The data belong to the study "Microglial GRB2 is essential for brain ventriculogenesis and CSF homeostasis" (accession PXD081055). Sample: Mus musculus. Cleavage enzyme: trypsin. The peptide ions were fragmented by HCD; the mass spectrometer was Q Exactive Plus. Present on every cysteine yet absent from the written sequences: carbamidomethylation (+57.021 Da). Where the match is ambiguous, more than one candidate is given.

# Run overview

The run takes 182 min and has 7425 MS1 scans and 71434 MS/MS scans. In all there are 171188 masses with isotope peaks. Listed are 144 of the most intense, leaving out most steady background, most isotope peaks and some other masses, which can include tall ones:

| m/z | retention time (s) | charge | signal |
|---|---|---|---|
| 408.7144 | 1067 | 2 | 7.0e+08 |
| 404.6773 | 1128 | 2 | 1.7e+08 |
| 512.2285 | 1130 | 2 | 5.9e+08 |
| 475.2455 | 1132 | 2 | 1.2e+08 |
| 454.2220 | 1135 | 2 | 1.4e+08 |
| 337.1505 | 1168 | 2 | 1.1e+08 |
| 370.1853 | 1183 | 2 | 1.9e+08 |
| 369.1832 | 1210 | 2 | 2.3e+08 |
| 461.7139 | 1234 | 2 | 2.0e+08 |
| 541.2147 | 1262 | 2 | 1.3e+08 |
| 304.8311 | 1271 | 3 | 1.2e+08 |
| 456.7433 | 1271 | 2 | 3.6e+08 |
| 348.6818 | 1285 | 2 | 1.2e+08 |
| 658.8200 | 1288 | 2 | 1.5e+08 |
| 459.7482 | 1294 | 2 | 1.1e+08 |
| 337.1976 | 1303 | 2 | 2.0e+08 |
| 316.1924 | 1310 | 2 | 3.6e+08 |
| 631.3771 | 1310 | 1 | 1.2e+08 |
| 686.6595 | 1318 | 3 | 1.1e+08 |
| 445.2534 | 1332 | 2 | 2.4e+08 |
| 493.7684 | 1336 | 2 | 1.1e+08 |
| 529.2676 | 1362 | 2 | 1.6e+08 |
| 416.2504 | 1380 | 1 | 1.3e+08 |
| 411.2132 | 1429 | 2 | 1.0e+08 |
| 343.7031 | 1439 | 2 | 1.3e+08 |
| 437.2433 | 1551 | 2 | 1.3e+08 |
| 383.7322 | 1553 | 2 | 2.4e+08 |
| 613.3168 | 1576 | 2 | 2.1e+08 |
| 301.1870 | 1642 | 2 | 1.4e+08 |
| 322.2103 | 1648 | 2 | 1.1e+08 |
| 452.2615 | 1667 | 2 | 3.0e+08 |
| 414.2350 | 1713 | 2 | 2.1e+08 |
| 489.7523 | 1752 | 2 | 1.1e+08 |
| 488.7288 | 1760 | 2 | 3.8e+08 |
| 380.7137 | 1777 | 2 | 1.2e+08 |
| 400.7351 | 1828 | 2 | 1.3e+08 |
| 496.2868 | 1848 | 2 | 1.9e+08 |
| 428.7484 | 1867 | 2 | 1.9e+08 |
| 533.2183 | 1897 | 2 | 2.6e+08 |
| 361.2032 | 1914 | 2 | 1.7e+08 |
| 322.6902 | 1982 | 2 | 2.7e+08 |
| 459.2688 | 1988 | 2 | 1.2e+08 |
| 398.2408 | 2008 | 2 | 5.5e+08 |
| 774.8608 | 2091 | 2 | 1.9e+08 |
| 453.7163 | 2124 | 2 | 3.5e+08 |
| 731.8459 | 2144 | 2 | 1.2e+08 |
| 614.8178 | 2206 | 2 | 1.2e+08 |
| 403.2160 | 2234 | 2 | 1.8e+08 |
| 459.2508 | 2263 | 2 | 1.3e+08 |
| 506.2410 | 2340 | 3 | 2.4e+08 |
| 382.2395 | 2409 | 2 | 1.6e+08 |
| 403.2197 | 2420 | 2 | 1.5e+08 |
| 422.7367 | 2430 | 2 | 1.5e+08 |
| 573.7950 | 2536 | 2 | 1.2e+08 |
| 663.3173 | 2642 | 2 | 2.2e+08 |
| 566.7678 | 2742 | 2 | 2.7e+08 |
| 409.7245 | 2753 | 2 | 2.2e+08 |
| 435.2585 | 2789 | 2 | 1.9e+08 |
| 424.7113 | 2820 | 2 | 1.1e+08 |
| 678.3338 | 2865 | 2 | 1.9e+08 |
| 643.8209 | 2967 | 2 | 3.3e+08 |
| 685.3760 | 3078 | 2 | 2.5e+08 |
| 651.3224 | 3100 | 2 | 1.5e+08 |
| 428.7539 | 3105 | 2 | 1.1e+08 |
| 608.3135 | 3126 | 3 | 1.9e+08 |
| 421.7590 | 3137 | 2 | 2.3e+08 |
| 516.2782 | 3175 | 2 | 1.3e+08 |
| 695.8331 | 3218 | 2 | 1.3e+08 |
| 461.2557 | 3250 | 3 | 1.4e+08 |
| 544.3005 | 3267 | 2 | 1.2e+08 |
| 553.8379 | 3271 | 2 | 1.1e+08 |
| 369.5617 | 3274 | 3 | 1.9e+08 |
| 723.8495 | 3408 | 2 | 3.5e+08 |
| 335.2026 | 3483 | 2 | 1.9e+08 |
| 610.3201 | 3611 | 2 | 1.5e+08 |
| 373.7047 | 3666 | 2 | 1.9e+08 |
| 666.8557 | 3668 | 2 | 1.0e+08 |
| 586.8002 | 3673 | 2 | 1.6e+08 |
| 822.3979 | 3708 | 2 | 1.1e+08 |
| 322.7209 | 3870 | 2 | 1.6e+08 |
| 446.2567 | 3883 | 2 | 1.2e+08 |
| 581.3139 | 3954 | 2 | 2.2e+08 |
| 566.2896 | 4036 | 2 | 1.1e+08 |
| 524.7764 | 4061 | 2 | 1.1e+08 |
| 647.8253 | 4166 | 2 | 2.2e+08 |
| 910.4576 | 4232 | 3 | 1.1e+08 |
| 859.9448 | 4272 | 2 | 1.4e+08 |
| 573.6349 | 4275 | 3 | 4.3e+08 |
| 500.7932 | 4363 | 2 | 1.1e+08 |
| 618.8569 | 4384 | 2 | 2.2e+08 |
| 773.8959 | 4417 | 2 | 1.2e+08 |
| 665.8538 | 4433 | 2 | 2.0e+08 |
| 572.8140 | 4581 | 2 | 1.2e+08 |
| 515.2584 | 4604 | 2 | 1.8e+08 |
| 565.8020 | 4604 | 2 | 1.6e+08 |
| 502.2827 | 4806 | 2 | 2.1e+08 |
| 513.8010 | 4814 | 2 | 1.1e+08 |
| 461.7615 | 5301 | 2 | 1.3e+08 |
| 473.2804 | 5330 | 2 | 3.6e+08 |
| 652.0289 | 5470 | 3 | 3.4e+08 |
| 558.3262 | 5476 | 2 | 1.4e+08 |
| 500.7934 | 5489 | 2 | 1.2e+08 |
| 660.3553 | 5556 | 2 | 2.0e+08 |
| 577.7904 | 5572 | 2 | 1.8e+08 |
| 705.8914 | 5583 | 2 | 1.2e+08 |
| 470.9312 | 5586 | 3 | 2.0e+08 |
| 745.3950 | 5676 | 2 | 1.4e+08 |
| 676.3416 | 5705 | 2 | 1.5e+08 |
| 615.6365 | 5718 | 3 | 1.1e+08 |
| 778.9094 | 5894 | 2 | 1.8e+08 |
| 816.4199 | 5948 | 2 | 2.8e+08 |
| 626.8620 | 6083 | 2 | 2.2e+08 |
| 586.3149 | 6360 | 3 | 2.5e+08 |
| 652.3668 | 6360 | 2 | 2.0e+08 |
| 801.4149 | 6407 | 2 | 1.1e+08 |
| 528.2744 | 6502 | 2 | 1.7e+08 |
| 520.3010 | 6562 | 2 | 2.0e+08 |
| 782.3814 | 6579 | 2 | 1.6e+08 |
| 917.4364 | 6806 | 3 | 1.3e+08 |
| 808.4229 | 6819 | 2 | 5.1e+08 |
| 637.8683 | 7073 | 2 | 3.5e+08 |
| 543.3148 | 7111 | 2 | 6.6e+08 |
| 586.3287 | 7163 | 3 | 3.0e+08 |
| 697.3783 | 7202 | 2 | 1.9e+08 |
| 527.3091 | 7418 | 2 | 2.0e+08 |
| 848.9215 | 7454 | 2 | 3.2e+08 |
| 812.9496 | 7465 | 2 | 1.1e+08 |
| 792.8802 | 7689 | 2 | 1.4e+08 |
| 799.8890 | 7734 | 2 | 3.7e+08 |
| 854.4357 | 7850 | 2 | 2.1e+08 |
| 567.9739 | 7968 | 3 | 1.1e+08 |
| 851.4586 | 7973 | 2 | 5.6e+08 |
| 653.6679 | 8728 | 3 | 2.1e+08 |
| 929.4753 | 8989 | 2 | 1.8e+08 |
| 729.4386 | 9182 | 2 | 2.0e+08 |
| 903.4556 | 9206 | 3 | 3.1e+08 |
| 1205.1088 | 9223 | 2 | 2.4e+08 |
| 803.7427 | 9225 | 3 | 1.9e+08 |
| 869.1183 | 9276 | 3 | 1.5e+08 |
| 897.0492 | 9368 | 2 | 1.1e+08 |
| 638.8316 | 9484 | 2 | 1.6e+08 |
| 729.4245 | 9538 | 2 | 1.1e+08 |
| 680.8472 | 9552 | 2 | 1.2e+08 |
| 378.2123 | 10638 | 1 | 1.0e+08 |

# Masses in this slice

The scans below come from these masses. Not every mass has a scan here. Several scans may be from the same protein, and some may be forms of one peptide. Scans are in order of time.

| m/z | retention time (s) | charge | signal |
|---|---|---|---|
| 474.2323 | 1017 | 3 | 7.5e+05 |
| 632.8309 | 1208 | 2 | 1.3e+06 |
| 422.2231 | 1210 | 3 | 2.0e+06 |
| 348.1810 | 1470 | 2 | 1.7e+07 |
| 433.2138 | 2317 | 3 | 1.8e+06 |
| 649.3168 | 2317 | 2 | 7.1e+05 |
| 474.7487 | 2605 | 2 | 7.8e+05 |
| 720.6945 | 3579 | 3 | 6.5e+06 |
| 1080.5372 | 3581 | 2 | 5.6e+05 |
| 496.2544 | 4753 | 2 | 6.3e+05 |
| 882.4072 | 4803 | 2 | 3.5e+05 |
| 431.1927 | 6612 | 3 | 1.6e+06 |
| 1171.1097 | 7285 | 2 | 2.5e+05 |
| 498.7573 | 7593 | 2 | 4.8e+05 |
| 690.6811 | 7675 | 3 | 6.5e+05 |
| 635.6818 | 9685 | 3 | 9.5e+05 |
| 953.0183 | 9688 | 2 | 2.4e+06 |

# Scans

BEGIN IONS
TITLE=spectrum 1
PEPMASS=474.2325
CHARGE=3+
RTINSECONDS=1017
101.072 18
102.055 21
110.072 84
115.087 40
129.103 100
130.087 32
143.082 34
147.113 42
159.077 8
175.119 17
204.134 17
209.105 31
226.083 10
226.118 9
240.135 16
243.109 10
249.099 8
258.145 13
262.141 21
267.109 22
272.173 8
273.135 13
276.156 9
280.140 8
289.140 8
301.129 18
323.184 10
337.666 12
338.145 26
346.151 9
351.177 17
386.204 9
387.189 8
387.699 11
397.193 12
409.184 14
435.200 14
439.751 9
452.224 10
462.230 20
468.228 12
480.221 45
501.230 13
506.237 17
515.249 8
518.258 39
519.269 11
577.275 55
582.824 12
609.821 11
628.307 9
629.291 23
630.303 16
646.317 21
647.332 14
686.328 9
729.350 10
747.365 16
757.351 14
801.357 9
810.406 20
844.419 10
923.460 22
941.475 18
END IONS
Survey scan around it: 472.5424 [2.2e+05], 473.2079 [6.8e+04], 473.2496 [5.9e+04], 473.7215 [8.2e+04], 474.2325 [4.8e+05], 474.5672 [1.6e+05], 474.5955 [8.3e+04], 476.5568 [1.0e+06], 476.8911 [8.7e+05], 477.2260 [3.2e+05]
Annotated peaks: 147.113 is y1 +K, 276.156 is y2 +E, 518.258 is y4 +NQ, 646.317 is y5 +Q, 747.365 is y6 +T, 844.419 is y7 +P, 941.475 is y8 +P, 143.082 is b2 +AA, 351.177 is b4 +AH, 480.221 is b5 +E, 577.275 is b6 +P, 289.140 is b6^2+, 337.666 is b7^2+ +P, 452.224 is b9^2+ +TQ, 129.103 is y1-18, 130.087 is y1-17, 258.145 is y2-18, 386.204 is y3-18, 387.189 is y3-17, 501.230 is y4-17, 628.307 is y5-18, 629.291 is y5-17, 729.350 is y6-18, 923.460 is y8-18, 462.230 is y8-18^2+, 115.087 is a2, 323.184 is a4, 468.228 is precursor-18^3+, 209.105 is AH internal, 243.109 is QN internal, 249.099 is HE-18 internal, 267.109 is HE internal, 280.140 is AAH internal, 338.145 is AHE internal, 409.184 is AAHE internal, 435.200 is AHEP internal, 101.072 is immonium Q, 102.055 is immonium E, 110.072 is immonium H
Sequence: AAAHEPPTQNQEK 99%
Protein: Threonine--tRNA ligase 2, cytoplasmic (Tars3, Q8BLY2)

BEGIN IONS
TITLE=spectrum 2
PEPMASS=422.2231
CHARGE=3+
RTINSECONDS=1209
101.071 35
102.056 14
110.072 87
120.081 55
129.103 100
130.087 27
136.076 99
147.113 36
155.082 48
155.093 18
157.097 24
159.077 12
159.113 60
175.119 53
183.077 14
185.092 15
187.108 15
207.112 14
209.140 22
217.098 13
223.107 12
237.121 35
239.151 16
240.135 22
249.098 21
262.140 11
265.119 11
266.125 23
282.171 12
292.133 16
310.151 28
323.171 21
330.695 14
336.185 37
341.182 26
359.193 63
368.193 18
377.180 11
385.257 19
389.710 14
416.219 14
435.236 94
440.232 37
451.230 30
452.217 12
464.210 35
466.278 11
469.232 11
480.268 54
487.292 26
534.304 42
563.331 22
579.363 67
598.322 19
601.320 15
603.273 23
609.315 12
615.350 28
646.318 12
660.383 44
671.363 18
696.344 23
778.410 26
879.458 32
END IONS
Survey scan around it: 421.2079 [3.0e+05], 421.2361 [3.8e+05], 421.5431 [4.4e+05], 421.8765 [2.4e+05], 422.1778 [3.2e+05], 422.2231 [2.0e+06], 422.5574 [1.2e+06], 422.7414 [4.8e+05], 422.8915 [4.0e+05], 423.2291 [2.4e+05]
Annotated peaks: 147.113 is y1 +K, 262.140 is y2 +D, 359.193 is y3 +P, 487.292 is y4 +K, 615.350 is y5 +Q, 778.410 is y6 +Y, 389.710 is y6^2+, 879.458 is y7 +T, 440.232 is y7^2+, 129.103 is y1-18, 130.087 is y1-17, 341.182 is y3-18, 598.322 is y5-17, 183.077 is b2-17, 368.193 is b4-18, 101.071 is a1, 416.219 is precursor-18^3+, 136.076 is immonium Y
Sequence: QASVTYQKPDK 99%
Protein: Syndecan-3 (Sdc3, Q64519)

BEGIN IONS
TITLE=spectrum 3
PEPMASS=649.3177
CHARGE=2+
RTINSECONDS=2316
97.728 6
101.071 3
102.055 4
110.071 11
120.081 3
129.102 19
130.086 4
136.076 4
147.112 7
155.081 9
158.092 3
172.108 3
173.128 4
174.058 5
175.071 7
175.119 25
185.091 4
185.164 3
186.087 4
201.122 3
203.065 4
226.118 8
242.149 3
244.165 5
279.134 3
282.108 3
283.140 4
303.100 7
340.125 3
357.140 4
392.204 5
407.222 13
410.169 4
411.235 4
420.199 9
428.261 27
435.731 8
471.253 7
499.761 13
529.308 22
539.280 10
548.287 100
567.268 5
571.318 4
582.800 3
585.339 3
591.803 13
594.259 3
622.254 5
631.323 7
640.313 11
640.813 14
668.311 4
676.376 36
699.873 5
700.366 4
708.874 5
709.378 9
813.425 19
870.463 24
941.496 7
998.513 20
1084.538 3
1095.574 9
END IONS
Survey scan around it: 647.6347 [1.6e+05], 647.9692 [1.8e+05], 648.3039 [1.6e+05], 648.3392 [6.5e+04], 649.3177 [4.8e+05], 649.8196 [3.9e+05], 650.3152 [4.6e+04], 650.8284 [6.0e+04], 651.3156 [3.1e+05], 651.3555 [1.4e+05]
Annotated peaks: 175.119 is y1 +R, 428.261 is y4 +PGV, 529.308 is y5 +T, 676.376 is y6 +F, 407.222 is y7^2+ +H, 870.463 is y8 +G, 435.731 is y8^2+, 941.496 is y9 +A, 471.253 is y9^2+, 998.513 is y10 +G, 499.761 is y10^2+, 1095.574 is y11 +P, 548.287 is y11^2+, 591.803 is y12^2+ +S, 203.065 is b2 +DS, 357.140 is b4 +PG, 622.254 is b7 +AGH, 158.092 is y1-17, 411.235 is y4-17, 539.280 is y11-18^2+, 582.800 is y12-18^2+, 282.108 is b3-18, 410.169 is b5-18, 175.071 is a2, 594.259 is a7, 640.313 is precursor-18^2+, 155.081 is PG internal, 185.091 is SP internal, 186.087 is GAG internal, 226.118 is PGA internal, 283.140 is PGAG internal, 420.199 is PGAGH internal, 567.268 is PGAGHF internal, 110.071 is immonium H, 120.081 is immonium F, 640.813 is precursor-18^2+ isotope
Sequence: DSPGAGHFTPGVR 99%
Protein: Glycogen synthase kinase-3 beta (Gsk3b, E9QAQ5)

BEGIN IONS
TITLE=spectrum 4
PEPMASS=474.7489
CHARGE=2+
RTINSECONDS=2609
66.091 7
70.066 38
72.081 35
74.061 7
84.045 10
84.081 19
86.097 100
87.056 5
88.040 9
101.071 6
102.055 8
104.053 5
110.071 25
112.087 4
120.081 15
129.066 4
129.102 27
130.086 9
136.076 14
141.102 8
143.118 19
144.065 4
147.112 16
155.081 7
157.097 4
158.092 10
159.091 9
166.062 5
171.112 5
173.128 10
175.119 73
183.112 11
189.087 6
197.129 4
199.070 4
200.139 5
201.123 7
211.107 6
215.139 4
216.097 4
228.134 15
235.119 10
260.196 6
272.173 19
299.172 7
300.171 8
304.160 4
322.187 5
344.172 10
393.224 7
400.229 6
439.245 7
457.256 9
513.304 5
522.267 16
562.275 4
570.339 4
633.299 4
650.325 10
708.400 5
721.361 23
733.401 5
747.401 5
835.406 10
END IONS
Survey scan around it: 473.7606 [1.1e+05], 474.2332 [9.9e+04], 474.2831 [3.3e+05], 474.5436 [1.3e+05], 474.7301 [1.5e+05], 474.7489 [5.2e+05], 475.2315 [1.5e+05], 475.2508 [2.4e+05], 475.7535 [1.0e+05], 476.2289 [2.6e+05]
Annotated peaks: 175.119 is y1 +R, 322.187 is y2 +F, 393.224 is y3 +A, 522.267 is y4 +E, 650.325 is y5 +Q, 721.361 is y6 +A, 835.406 is y7 +N, 228.134 is b2 +LN, 299.172 is b3 +A, 158.092 is y1-17, 633.299 is y5-17, 211.107 is b2-17, 200.139 is a2, 84.045 is immonium E-18, 86.097 is immonium L/I, 87.056 is immonium N, 101.071 is immonium Q, 102.055 is immonium E, 112.087 is immonium R-17, 120.081 is immonium F
Sequence: LNAQEAFR 99%
Protein: Integrin beta-8 (Itgb8, Q0VBD0)

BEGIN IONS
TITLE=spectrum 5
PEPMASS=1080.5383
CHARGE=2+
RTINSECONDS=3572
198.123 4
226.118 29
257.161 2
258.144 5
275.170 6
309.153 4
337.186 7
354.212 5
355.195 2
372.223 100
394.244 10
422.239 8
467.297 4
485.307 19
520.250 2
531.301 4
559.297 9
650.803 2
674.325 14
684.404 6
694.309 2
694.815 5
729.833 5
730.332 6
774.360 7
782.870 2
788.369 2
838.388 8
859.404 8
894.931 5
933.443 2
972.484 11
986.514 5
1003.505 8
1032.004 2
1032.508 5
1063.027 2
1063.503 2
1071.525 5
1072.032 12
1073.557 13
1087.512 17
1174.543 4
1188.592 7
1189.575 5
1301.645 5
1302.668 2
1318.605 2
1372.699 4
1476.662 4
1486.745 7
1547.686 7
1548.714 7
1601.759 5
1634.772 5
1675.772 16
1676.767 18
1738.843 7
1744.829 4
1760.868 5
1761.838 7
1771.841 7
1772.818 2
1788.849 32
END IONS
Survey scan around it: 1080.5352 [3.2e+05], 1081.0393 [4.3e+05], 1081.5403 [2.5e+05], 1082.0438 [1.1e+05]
Annotated peaks: 275.170 is y2 +QK, 372.223 is y3 +P, 485.307 is y4 +L, 684.404 is y6 +AQ, 986.514 is y10, 1073.557 is y11 +S, 1188.592 is y12 +D, 1301.645 is y13 +I, 1372.699 is y14 +A, 1486.745 is y15 +N, 1601.759 is y16 +D, 1738.843 is y17 +H, 1003.505 is y20^2+ +PGL, 1032.004 is y21^2+ +G, 309.153 is b4, 422.239 is b5 +L, 559.297 is b6 +H, 674.325 is b7 +D, 788.369 is b8 +N, 859.404 is b9 +A, 972.484 is b10 +I, 1087.512 is b11 +D, 1174.543 is b12 +S, 1318.605 is b14 +GS, 1476.662 is b16 +SA, 1547.686 is b17 +A, 774.360 is b17^2+, 1675.772 is b18 +Q, 838.388 is b18^2+, 1788.849 is b19 +L, 894.931 is b19^2+, 257.161 is y2-18, 258.144 is y2-17, 354.212 is y3-18, 355.195 is y3-17, 467.297 is y4-18, 650.803 is b14-18^2+, 694.309 is b15-18^2+, 694.815 is b15-17^2+, 729.833 is b16-18^2+, 730.332 is b16-17^2+, 1771.841 is b19-17, 394.244 is a5, 531.301 is a6, 1071.525 is precursor-18^2+, 1072.032 is precursor-17^2+, 198.123 is PQ-28 internal, 226.118 is PQ internal, 520.250 is PGLHD internal, 1032.508 is y21^2+ isotope, 1676.767 is b18 isotope
Sequence: PGPGLHDNAIDSGSSAAQLPQK 99%
Protein: Syndecan-3 (Sdc3, Q64519)

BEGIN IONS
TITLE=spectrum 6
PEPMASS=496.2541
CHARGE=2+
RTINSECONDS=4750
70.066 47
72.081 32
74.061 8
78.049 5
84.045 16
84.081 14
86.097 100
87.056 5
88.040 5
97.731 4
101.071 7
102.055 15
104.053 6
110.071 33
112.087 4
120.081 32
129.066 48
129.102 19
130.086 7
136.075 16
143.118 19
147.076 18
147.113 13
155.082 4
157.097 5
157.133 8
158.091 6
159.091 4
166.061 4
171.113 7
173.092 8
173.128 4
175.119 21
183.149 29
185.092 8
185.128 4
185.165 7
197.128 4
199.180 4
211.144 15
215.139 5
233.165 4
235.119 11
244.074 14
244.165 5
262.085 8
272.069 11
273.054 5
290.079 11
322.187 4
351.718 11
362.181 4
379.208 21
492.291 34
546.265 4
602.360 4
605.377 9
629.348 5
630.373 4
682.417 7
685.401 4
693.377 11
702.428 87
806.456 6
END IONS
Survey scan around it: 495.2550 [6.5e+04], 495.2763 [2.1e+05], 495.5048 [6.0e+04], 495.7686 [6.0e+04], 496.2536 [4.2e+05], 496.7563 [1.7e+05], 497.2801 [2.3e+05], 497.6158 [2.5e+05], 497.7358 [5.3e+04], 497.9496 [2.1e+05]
Annotated peaks: 175.119 is y1 +R, 322.187 is y2 +F, 379.208 is y3 +G, 492.291 is y4 +I, 605.377 is y5 +I, 702.428 is y6 +P, 351.718 is y6^2+, 290.079 is b2 +EC, 158.091 is y1-17, 362.181 is y3-17, 685.401 is y6-17, 272.069 is b2-18, 102.055 is a1, 262.085 is a2, 143.118 is IG-28 internal, 171.113 is IG internal, 183.149 is PI-28 internal, 211.144 is PI internal, 70.066 is immonium P, 84.045 is immonium E-18, 86.097 is immonium L/I, 112.087 is immonium R-17, 120.081 is immonium F
Sequence: ECPIIGFR 99%
Protein: Dystrophin (Dmd, P11531)

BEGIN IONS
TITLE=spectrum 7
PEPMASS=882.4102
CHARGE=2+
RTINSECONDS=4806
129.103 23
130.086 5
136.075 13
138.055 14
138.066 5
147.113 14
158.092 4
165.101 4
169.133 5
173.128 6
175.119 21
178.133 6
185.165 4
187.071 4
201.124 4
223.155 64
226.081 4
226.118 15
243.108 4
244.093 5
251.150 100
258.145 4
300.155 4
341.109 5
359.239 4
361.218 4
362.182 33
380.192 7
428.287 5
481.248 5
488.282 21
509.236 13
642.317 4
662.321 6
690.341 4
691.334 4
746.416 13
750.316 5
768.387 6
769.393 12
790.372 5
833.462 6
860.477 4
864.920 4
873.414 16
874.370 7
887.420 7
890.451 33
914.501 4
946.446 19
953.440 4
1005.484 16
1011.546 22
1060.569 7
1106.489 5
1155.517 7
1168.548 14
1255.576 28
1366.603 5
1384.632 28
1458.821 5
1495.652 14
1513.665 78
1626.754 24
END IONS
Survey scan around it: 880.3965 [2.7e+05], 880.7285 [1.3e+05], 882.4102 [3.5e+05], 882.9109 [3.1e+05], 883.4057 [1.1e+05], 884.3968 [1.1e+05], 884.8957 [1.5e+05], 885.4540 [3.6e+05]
Annotated peaks: 175.119 is y1 +R, 359.239 is y3 +LA, 488.282 is y4 +E, 690.341 is y6 +SD, 890.451 is y8 +SL, 1005.484 is y9 +D, 1168.548 is y10 +Y, 1255.576 is y11 +S, 1384.632 is y12 +E, 1513.665 is y13 +E, 1626.754 is y14 +L, 251.150 is b2 +HL, 380.192 is b3 +E, 509.236 is b4 +E, 158.092 is y1-17, 1366.603 is y12-18, 1495.652 is y13-18, 362.182 is b3-18, 223.155 is a2, 173.128 is SL-28 internal, 201.124 is SL internal, 136.075 is immonium Y
Sequence: HLEESYDSLSDELAR 99%
Protein: Kinesin heavy chain isoform 5A (Kif5a, P33175)

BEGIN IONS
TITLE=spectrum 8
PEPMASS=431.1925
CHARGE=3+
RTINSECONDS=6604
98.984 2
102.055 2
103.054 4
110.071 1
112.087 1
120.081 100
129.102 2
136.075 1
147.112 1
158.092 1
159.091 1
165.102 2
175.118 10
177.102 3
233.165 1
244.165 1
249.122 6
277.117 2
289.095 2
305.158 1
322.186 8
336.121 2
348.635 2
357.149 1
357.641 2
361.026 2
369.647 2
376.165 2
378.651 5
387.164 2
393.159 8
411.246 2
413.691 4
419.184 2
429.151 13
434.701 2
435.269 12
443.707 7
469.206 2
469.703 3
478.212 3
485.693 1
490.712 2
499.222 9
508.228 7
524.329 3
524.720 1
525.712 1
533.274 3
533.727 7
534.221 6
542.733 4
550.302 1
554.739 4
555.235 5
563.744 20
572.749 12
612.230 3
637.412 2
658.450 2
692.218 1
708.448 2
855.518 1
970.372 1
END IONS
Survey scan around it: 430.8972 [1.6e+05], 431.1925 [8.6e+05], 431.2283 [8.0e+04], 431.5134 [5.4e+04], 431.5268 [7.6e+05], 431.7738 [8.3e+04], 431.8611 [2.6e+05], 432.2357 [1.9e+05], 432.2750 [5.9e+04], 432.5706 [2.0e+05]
Annotated peaks: 175.118 is y1 +R, 419.184 is y3 +DE, 158.092 is y1-17, 393.159 is b6-17^2+, 485.693 is b8-18^2+, 102.055 is immonium E, 112.087 is immonium R-17, 136.075 is immonium Y
Sequence: KM[Oxidation]AYEYADER 60%
Protein: Small ribosomal subunit protein uS14m (Mrps14, Q9CR88), if the peptide is right

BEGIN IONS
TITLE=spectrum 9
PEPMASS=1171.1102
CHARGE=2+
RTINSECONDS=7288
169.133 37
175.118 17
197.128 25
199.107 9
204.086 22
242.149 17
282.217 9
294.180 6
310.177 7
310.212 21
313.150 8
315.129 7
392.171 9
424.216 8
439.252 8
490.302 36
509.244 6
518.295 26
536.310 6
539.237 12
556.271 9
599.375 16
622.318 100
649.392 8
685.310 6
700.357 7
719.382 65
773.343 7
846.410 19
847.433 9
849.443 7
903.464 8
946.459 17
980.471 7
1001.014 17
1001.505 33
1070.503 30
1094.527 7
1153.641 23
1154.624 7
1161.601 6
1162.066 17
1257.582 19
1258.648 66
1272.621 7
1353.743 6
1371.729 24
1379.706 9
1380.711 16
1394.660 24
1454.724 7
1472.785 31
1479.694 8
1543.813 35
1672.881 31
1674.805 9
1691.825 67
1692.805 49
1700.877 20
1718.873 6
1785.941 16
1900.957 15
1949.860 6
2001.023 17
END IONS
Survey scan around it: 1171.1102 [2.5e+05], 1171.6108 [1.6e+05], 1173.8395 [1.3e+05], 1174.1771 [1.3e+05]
Annotated peaks: 175.118 is y1 +R, 509.244 is y4 +GNY, 719.382 is y6 +PL, 847.433 is y7 +Q, 1258.648 is y11, 1371.729 is y12 +L, 1472.785 is y13 +T, 1543.813 is y14 +A, 1785.941 is y16 +IE, 1900.957 is y17 +D, 242.149 is b2 +LQ, 556.271 is b5 +QAD, 424.216 is b4-17, 539.237 is b5-17, 315.129 is QAD internal
Sequence: LQQADIEATLSPNLQPLGNYR 98%
Protein: PNMA family member 8B (Pnma8b, G3X9N3)
Likely interfering peptide: EPIPVLPTVHYNMGGIPTNYK, 2+, precursor 1170.61. Ions: 310.177 is y2, 622.318 is y5, 649.392 is b6, 849.443 is y8, 1094.527 is y10, 1257.582 is y11, 2001.023 is y18

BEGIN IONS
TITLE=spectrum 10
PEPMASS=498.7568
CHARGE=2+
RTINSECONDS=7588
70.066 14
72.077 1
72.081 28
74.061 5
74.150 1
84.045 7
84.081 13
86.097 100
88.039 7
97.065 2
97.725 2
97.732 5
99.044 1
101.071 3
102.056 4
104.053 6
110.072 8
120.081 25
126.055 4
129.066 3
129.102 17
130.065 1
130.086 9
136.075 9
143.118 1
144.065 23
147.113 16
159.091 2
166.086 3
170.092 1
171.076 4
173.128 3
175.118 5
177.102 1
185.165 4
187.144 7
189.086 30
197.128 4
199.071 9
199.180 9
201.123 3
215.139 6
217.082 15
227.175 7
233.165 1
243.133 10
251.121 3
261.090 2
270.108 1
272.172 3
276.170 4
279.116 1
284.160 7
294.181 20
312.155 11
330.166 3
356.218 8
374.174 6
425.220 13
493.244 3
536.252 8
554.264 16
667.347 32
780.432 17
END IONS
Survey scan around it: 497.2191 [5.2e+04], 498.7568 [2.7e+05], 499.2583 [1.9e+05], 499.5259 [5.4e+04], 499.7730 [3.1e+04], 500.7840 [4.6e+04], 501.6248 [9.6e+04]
Annotated peaks: 147.113 is y1 +K, 294.181 is y2 +F, 425.220 is y3 +M, 554.264 is y4 +E, 667.347 is y5 +L, 780.432 is y6 +L, 217.082 is b2 +DT, 330.166 is b3 +L, 129.102 is y1-18, 130.086 is y1-17, 276.170 is y2-18, 536.252 is y4-18, 199.071 is b2-18, 312.155 is b3-18, 88.039 is a1, 189.086 is a2, 187.144 is TL-28 internal, 197.128 is TL-18 internal, 199.180 is LL-28 internal, 215.139 is TL internal, 227.175 is LL internal, 243.133 is LE internal, 251.121 is MF-28 internal, 261.090 is EM internal, 279.116 is MF internal, 356.218 is LLE internal, 374.174 is LEM internal, 74.061 is immonium T, 84.045 is immonium E-18, 84.081 is immonium K-17, 86.097 is immonium L/I, 102.056 is immonium E, 104.053 is immonium M, 120.081 is immonium F
Sequence: DTLLEMFK 99%
Protein: Threonine--tRNA ligase 2, cytoplasmic (Tars3, Q8BLY2)

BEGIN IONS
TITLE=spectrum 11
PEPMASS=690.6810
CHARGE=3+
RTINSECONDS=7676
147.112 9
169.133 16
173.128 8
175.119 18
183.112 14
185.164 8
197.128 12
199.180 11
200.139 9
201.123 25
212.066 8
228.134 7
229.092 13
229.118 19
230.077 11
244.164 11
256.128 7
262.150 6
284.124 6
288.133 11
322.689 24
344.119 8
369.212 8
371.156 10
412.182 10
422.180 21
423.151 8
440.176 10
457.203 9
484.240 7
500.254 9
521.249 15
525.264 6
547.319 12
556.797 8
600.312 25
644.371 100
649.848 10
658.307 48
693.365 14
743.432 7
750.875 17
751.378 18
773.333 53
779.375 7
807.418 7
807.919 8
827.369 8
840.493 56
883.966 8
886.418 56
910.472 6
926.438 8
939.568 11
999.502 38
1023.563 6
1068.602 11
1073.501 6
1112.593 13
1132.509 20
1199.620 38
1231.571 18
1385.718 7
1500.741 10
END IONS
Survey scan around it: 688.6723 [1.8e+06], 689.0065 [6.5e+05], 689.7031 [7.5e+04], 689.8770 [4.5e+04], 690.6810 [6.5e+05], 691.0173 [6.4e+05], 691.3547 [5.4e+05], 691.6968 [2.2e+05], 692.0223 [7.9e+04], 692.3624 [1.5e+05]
Annotated peaks: 175.119 is y1 +R, 262.150 is y2 +S, 422.180 is y3 +C, 521.249 is y4 +V, 658.307 is y5 +H, 773.333 is y6 +D, 886.418 is y7 +I, 999.502 is y8 +L, 500.254 is y8^2+, 1112.593 is y9 +L, 556.797 is y9^2+, 1199.620 is y10 +S, 600.312 is y10^2+, 649.848 is y11^2+ +V, 1385.718 is y12 +S, 693.365 is y12^2+, 1500.741 is y13 +D, 750.875 is y13^2+, 807.418 is y14^2+ +L, 229.118 is b2 +LD, 457.203 is b4 +NN, 440.176 is b4-17, 201.123 is a2, 200.139 is NL-28 internal, 228.134 is NL internal, 229.092 is NN internal, 230.077 is DN internal, 344.119 is DNN internal, 751.378 is y13^2+ isotope, 807.919 is y14^2+ isotope
Sequence: LDNNLDSVSLLIDHVCSR 99%
Protein: WD repeat-containing protein 26 (Wdr26, Q8C6G8)

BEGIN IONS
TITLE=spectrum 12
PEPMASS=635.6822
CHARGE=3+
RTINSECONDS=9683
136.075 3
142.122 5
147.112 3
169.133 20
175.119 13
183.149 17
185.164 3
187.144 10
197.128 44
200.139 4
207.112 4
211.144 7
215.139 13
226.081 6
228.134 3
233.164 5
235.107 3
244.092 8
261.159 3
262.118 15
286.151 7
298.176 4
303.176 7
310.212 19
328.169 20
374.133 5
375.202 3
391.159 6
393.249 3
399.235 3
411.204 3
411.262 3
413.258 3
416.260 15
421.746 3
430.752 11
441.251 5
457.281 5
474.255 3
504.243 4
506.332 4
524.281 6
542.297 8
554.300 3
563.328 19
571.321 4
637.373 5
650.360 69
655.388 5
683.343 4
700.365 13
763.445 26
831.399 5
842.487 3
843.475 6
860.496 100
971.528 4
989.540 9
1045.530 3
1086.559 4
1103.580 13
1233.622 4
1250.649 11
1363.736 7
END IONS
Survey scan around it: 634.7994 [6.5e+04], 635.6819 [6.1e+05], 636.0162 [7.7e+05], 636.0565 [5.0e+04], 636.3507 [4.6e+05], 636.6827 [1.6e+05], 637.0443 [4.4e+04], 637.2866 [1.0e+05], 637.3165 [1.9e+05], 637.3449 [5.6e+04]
Annotated peaks: 175.119 is y1 +R, 303.176 is y2 +Q, 416.260 is y3 +L, 563.328 is y4 +F, 650.360 is y5 +S, 763.445 is y6 +L, 860.496 is y7 +P, 430.752 is y7^2+, 989.540 is y8 +E, 1103.580 is y9 +N, 1250.649 is y10 +F, 1363.736 is y11 +I, 215.139 is b2 +IT, 542.297 is b5 +MPV, 655.388 is b6 +I, 1045.530 is b9 +FNE, 286.151 is y2-17, 399.235 is y3-17, 842.487 is y7-18, 843.475 is y7-17, 421.746 is y7-18^2+, 971.528 is y8-18, 1086.559 is y9-17, 1233.622 is y10-17, 197.128 is b2-18, 328.169 is b3-18, 637.373 is b6-18, 187.144 is a2, 183.149 is PL-28 internal, 207.112 is SF-28 internal, 211.144 is PL internal, 226.081 is NE-18 internal, 233.164 is IF-28 internal, 235.107 is SF internal, 244.092 is NE internal, 261.159 is IF internal, 262.118 is FN internal, 298.176 is PLS internal, 310.212 is PVI internal, 375.202 is IFN internal, 391.159 is FNE internal, 441.251 is MPVI internal, 457.281 is PVIF internal, 504.243 is IFNE internal, 571.321 is PVIFN internal, 700.365 is PVIFNE internal
Sequence: ITMPVIFNEPLSFLQR 99%
Protein: Oxysterol-binding protein-related protein 1 (Osbpl1a, Q91XL9)

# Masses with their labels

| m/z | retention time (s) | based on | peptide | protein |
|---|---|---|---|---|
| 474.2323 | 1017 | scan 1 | AAAHEPPTQNQEK | Tars3 |
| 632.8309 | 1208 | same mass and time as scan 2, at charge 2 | QASVTYQKPDK | Sdc3 |
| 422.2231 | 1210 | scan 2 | QASVTYQKPDK | Sdc3 |
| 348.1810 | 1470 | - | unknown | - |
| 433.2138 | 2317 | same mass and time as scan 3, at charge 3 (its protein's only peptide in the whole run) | DSPGAGHFTPGVR | Gsk3b (rests on one peptide) |
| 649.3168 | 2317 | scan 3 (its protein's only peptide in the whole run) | DSPGAGHFTPGVR | Gsk3b (rests on one peptide) |
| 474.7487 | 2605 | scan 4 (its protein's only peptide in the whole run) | LNAQEAFR | Itgb8 (rests on one peptide) |
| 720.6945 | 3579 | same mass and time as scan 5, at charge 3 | PGPGLHDNAIDSGSSAAQLPQK | Sdc3 |
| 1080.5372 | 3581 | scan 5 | PGPGLHDNAIDSGSSAAQLPQK | Sdc3 |
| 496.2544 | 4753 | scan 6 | ECPIIGFR | Dmd |
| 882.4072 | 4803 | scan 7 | HLEESYDSLSDELAR | Kif5a |
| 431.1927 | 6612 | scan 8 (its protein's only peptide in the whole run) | KM[Oxidation]AYEYADER (uncertain) | Mrps14, if the peptide is right (rests on one peptide) |
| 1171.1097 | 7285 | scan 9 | LQQADIEATLSPNLQPLGNYR | Pnma8b |
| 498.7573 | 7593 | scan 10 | DTLLEMFK | Tars3 |
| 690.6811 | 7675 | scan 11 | LDNNLDSVSLLIDHVCSR | Wdr26 |
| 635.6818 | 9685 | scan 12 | ITMPVIFNEPLSFLQR | Osbpl1a |
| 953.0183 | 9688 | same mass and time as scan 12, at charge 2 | ITMPVIFNEPLSFLQR | Osbpl1a |

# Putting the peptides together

- Scans 1 and 10: 2 peptides of Threonine--tRNA ligase 2, cytoplasmic (Tars3, Q8BLY2). These scans cover residues 86-98 and 291-298 of its 790 residues.
- Scans 2 and 5: 2 peptides of Syndecan-3 (Sdc3, Q64519). These scans cover residues 356-377 and 426-436 of its 442 residues.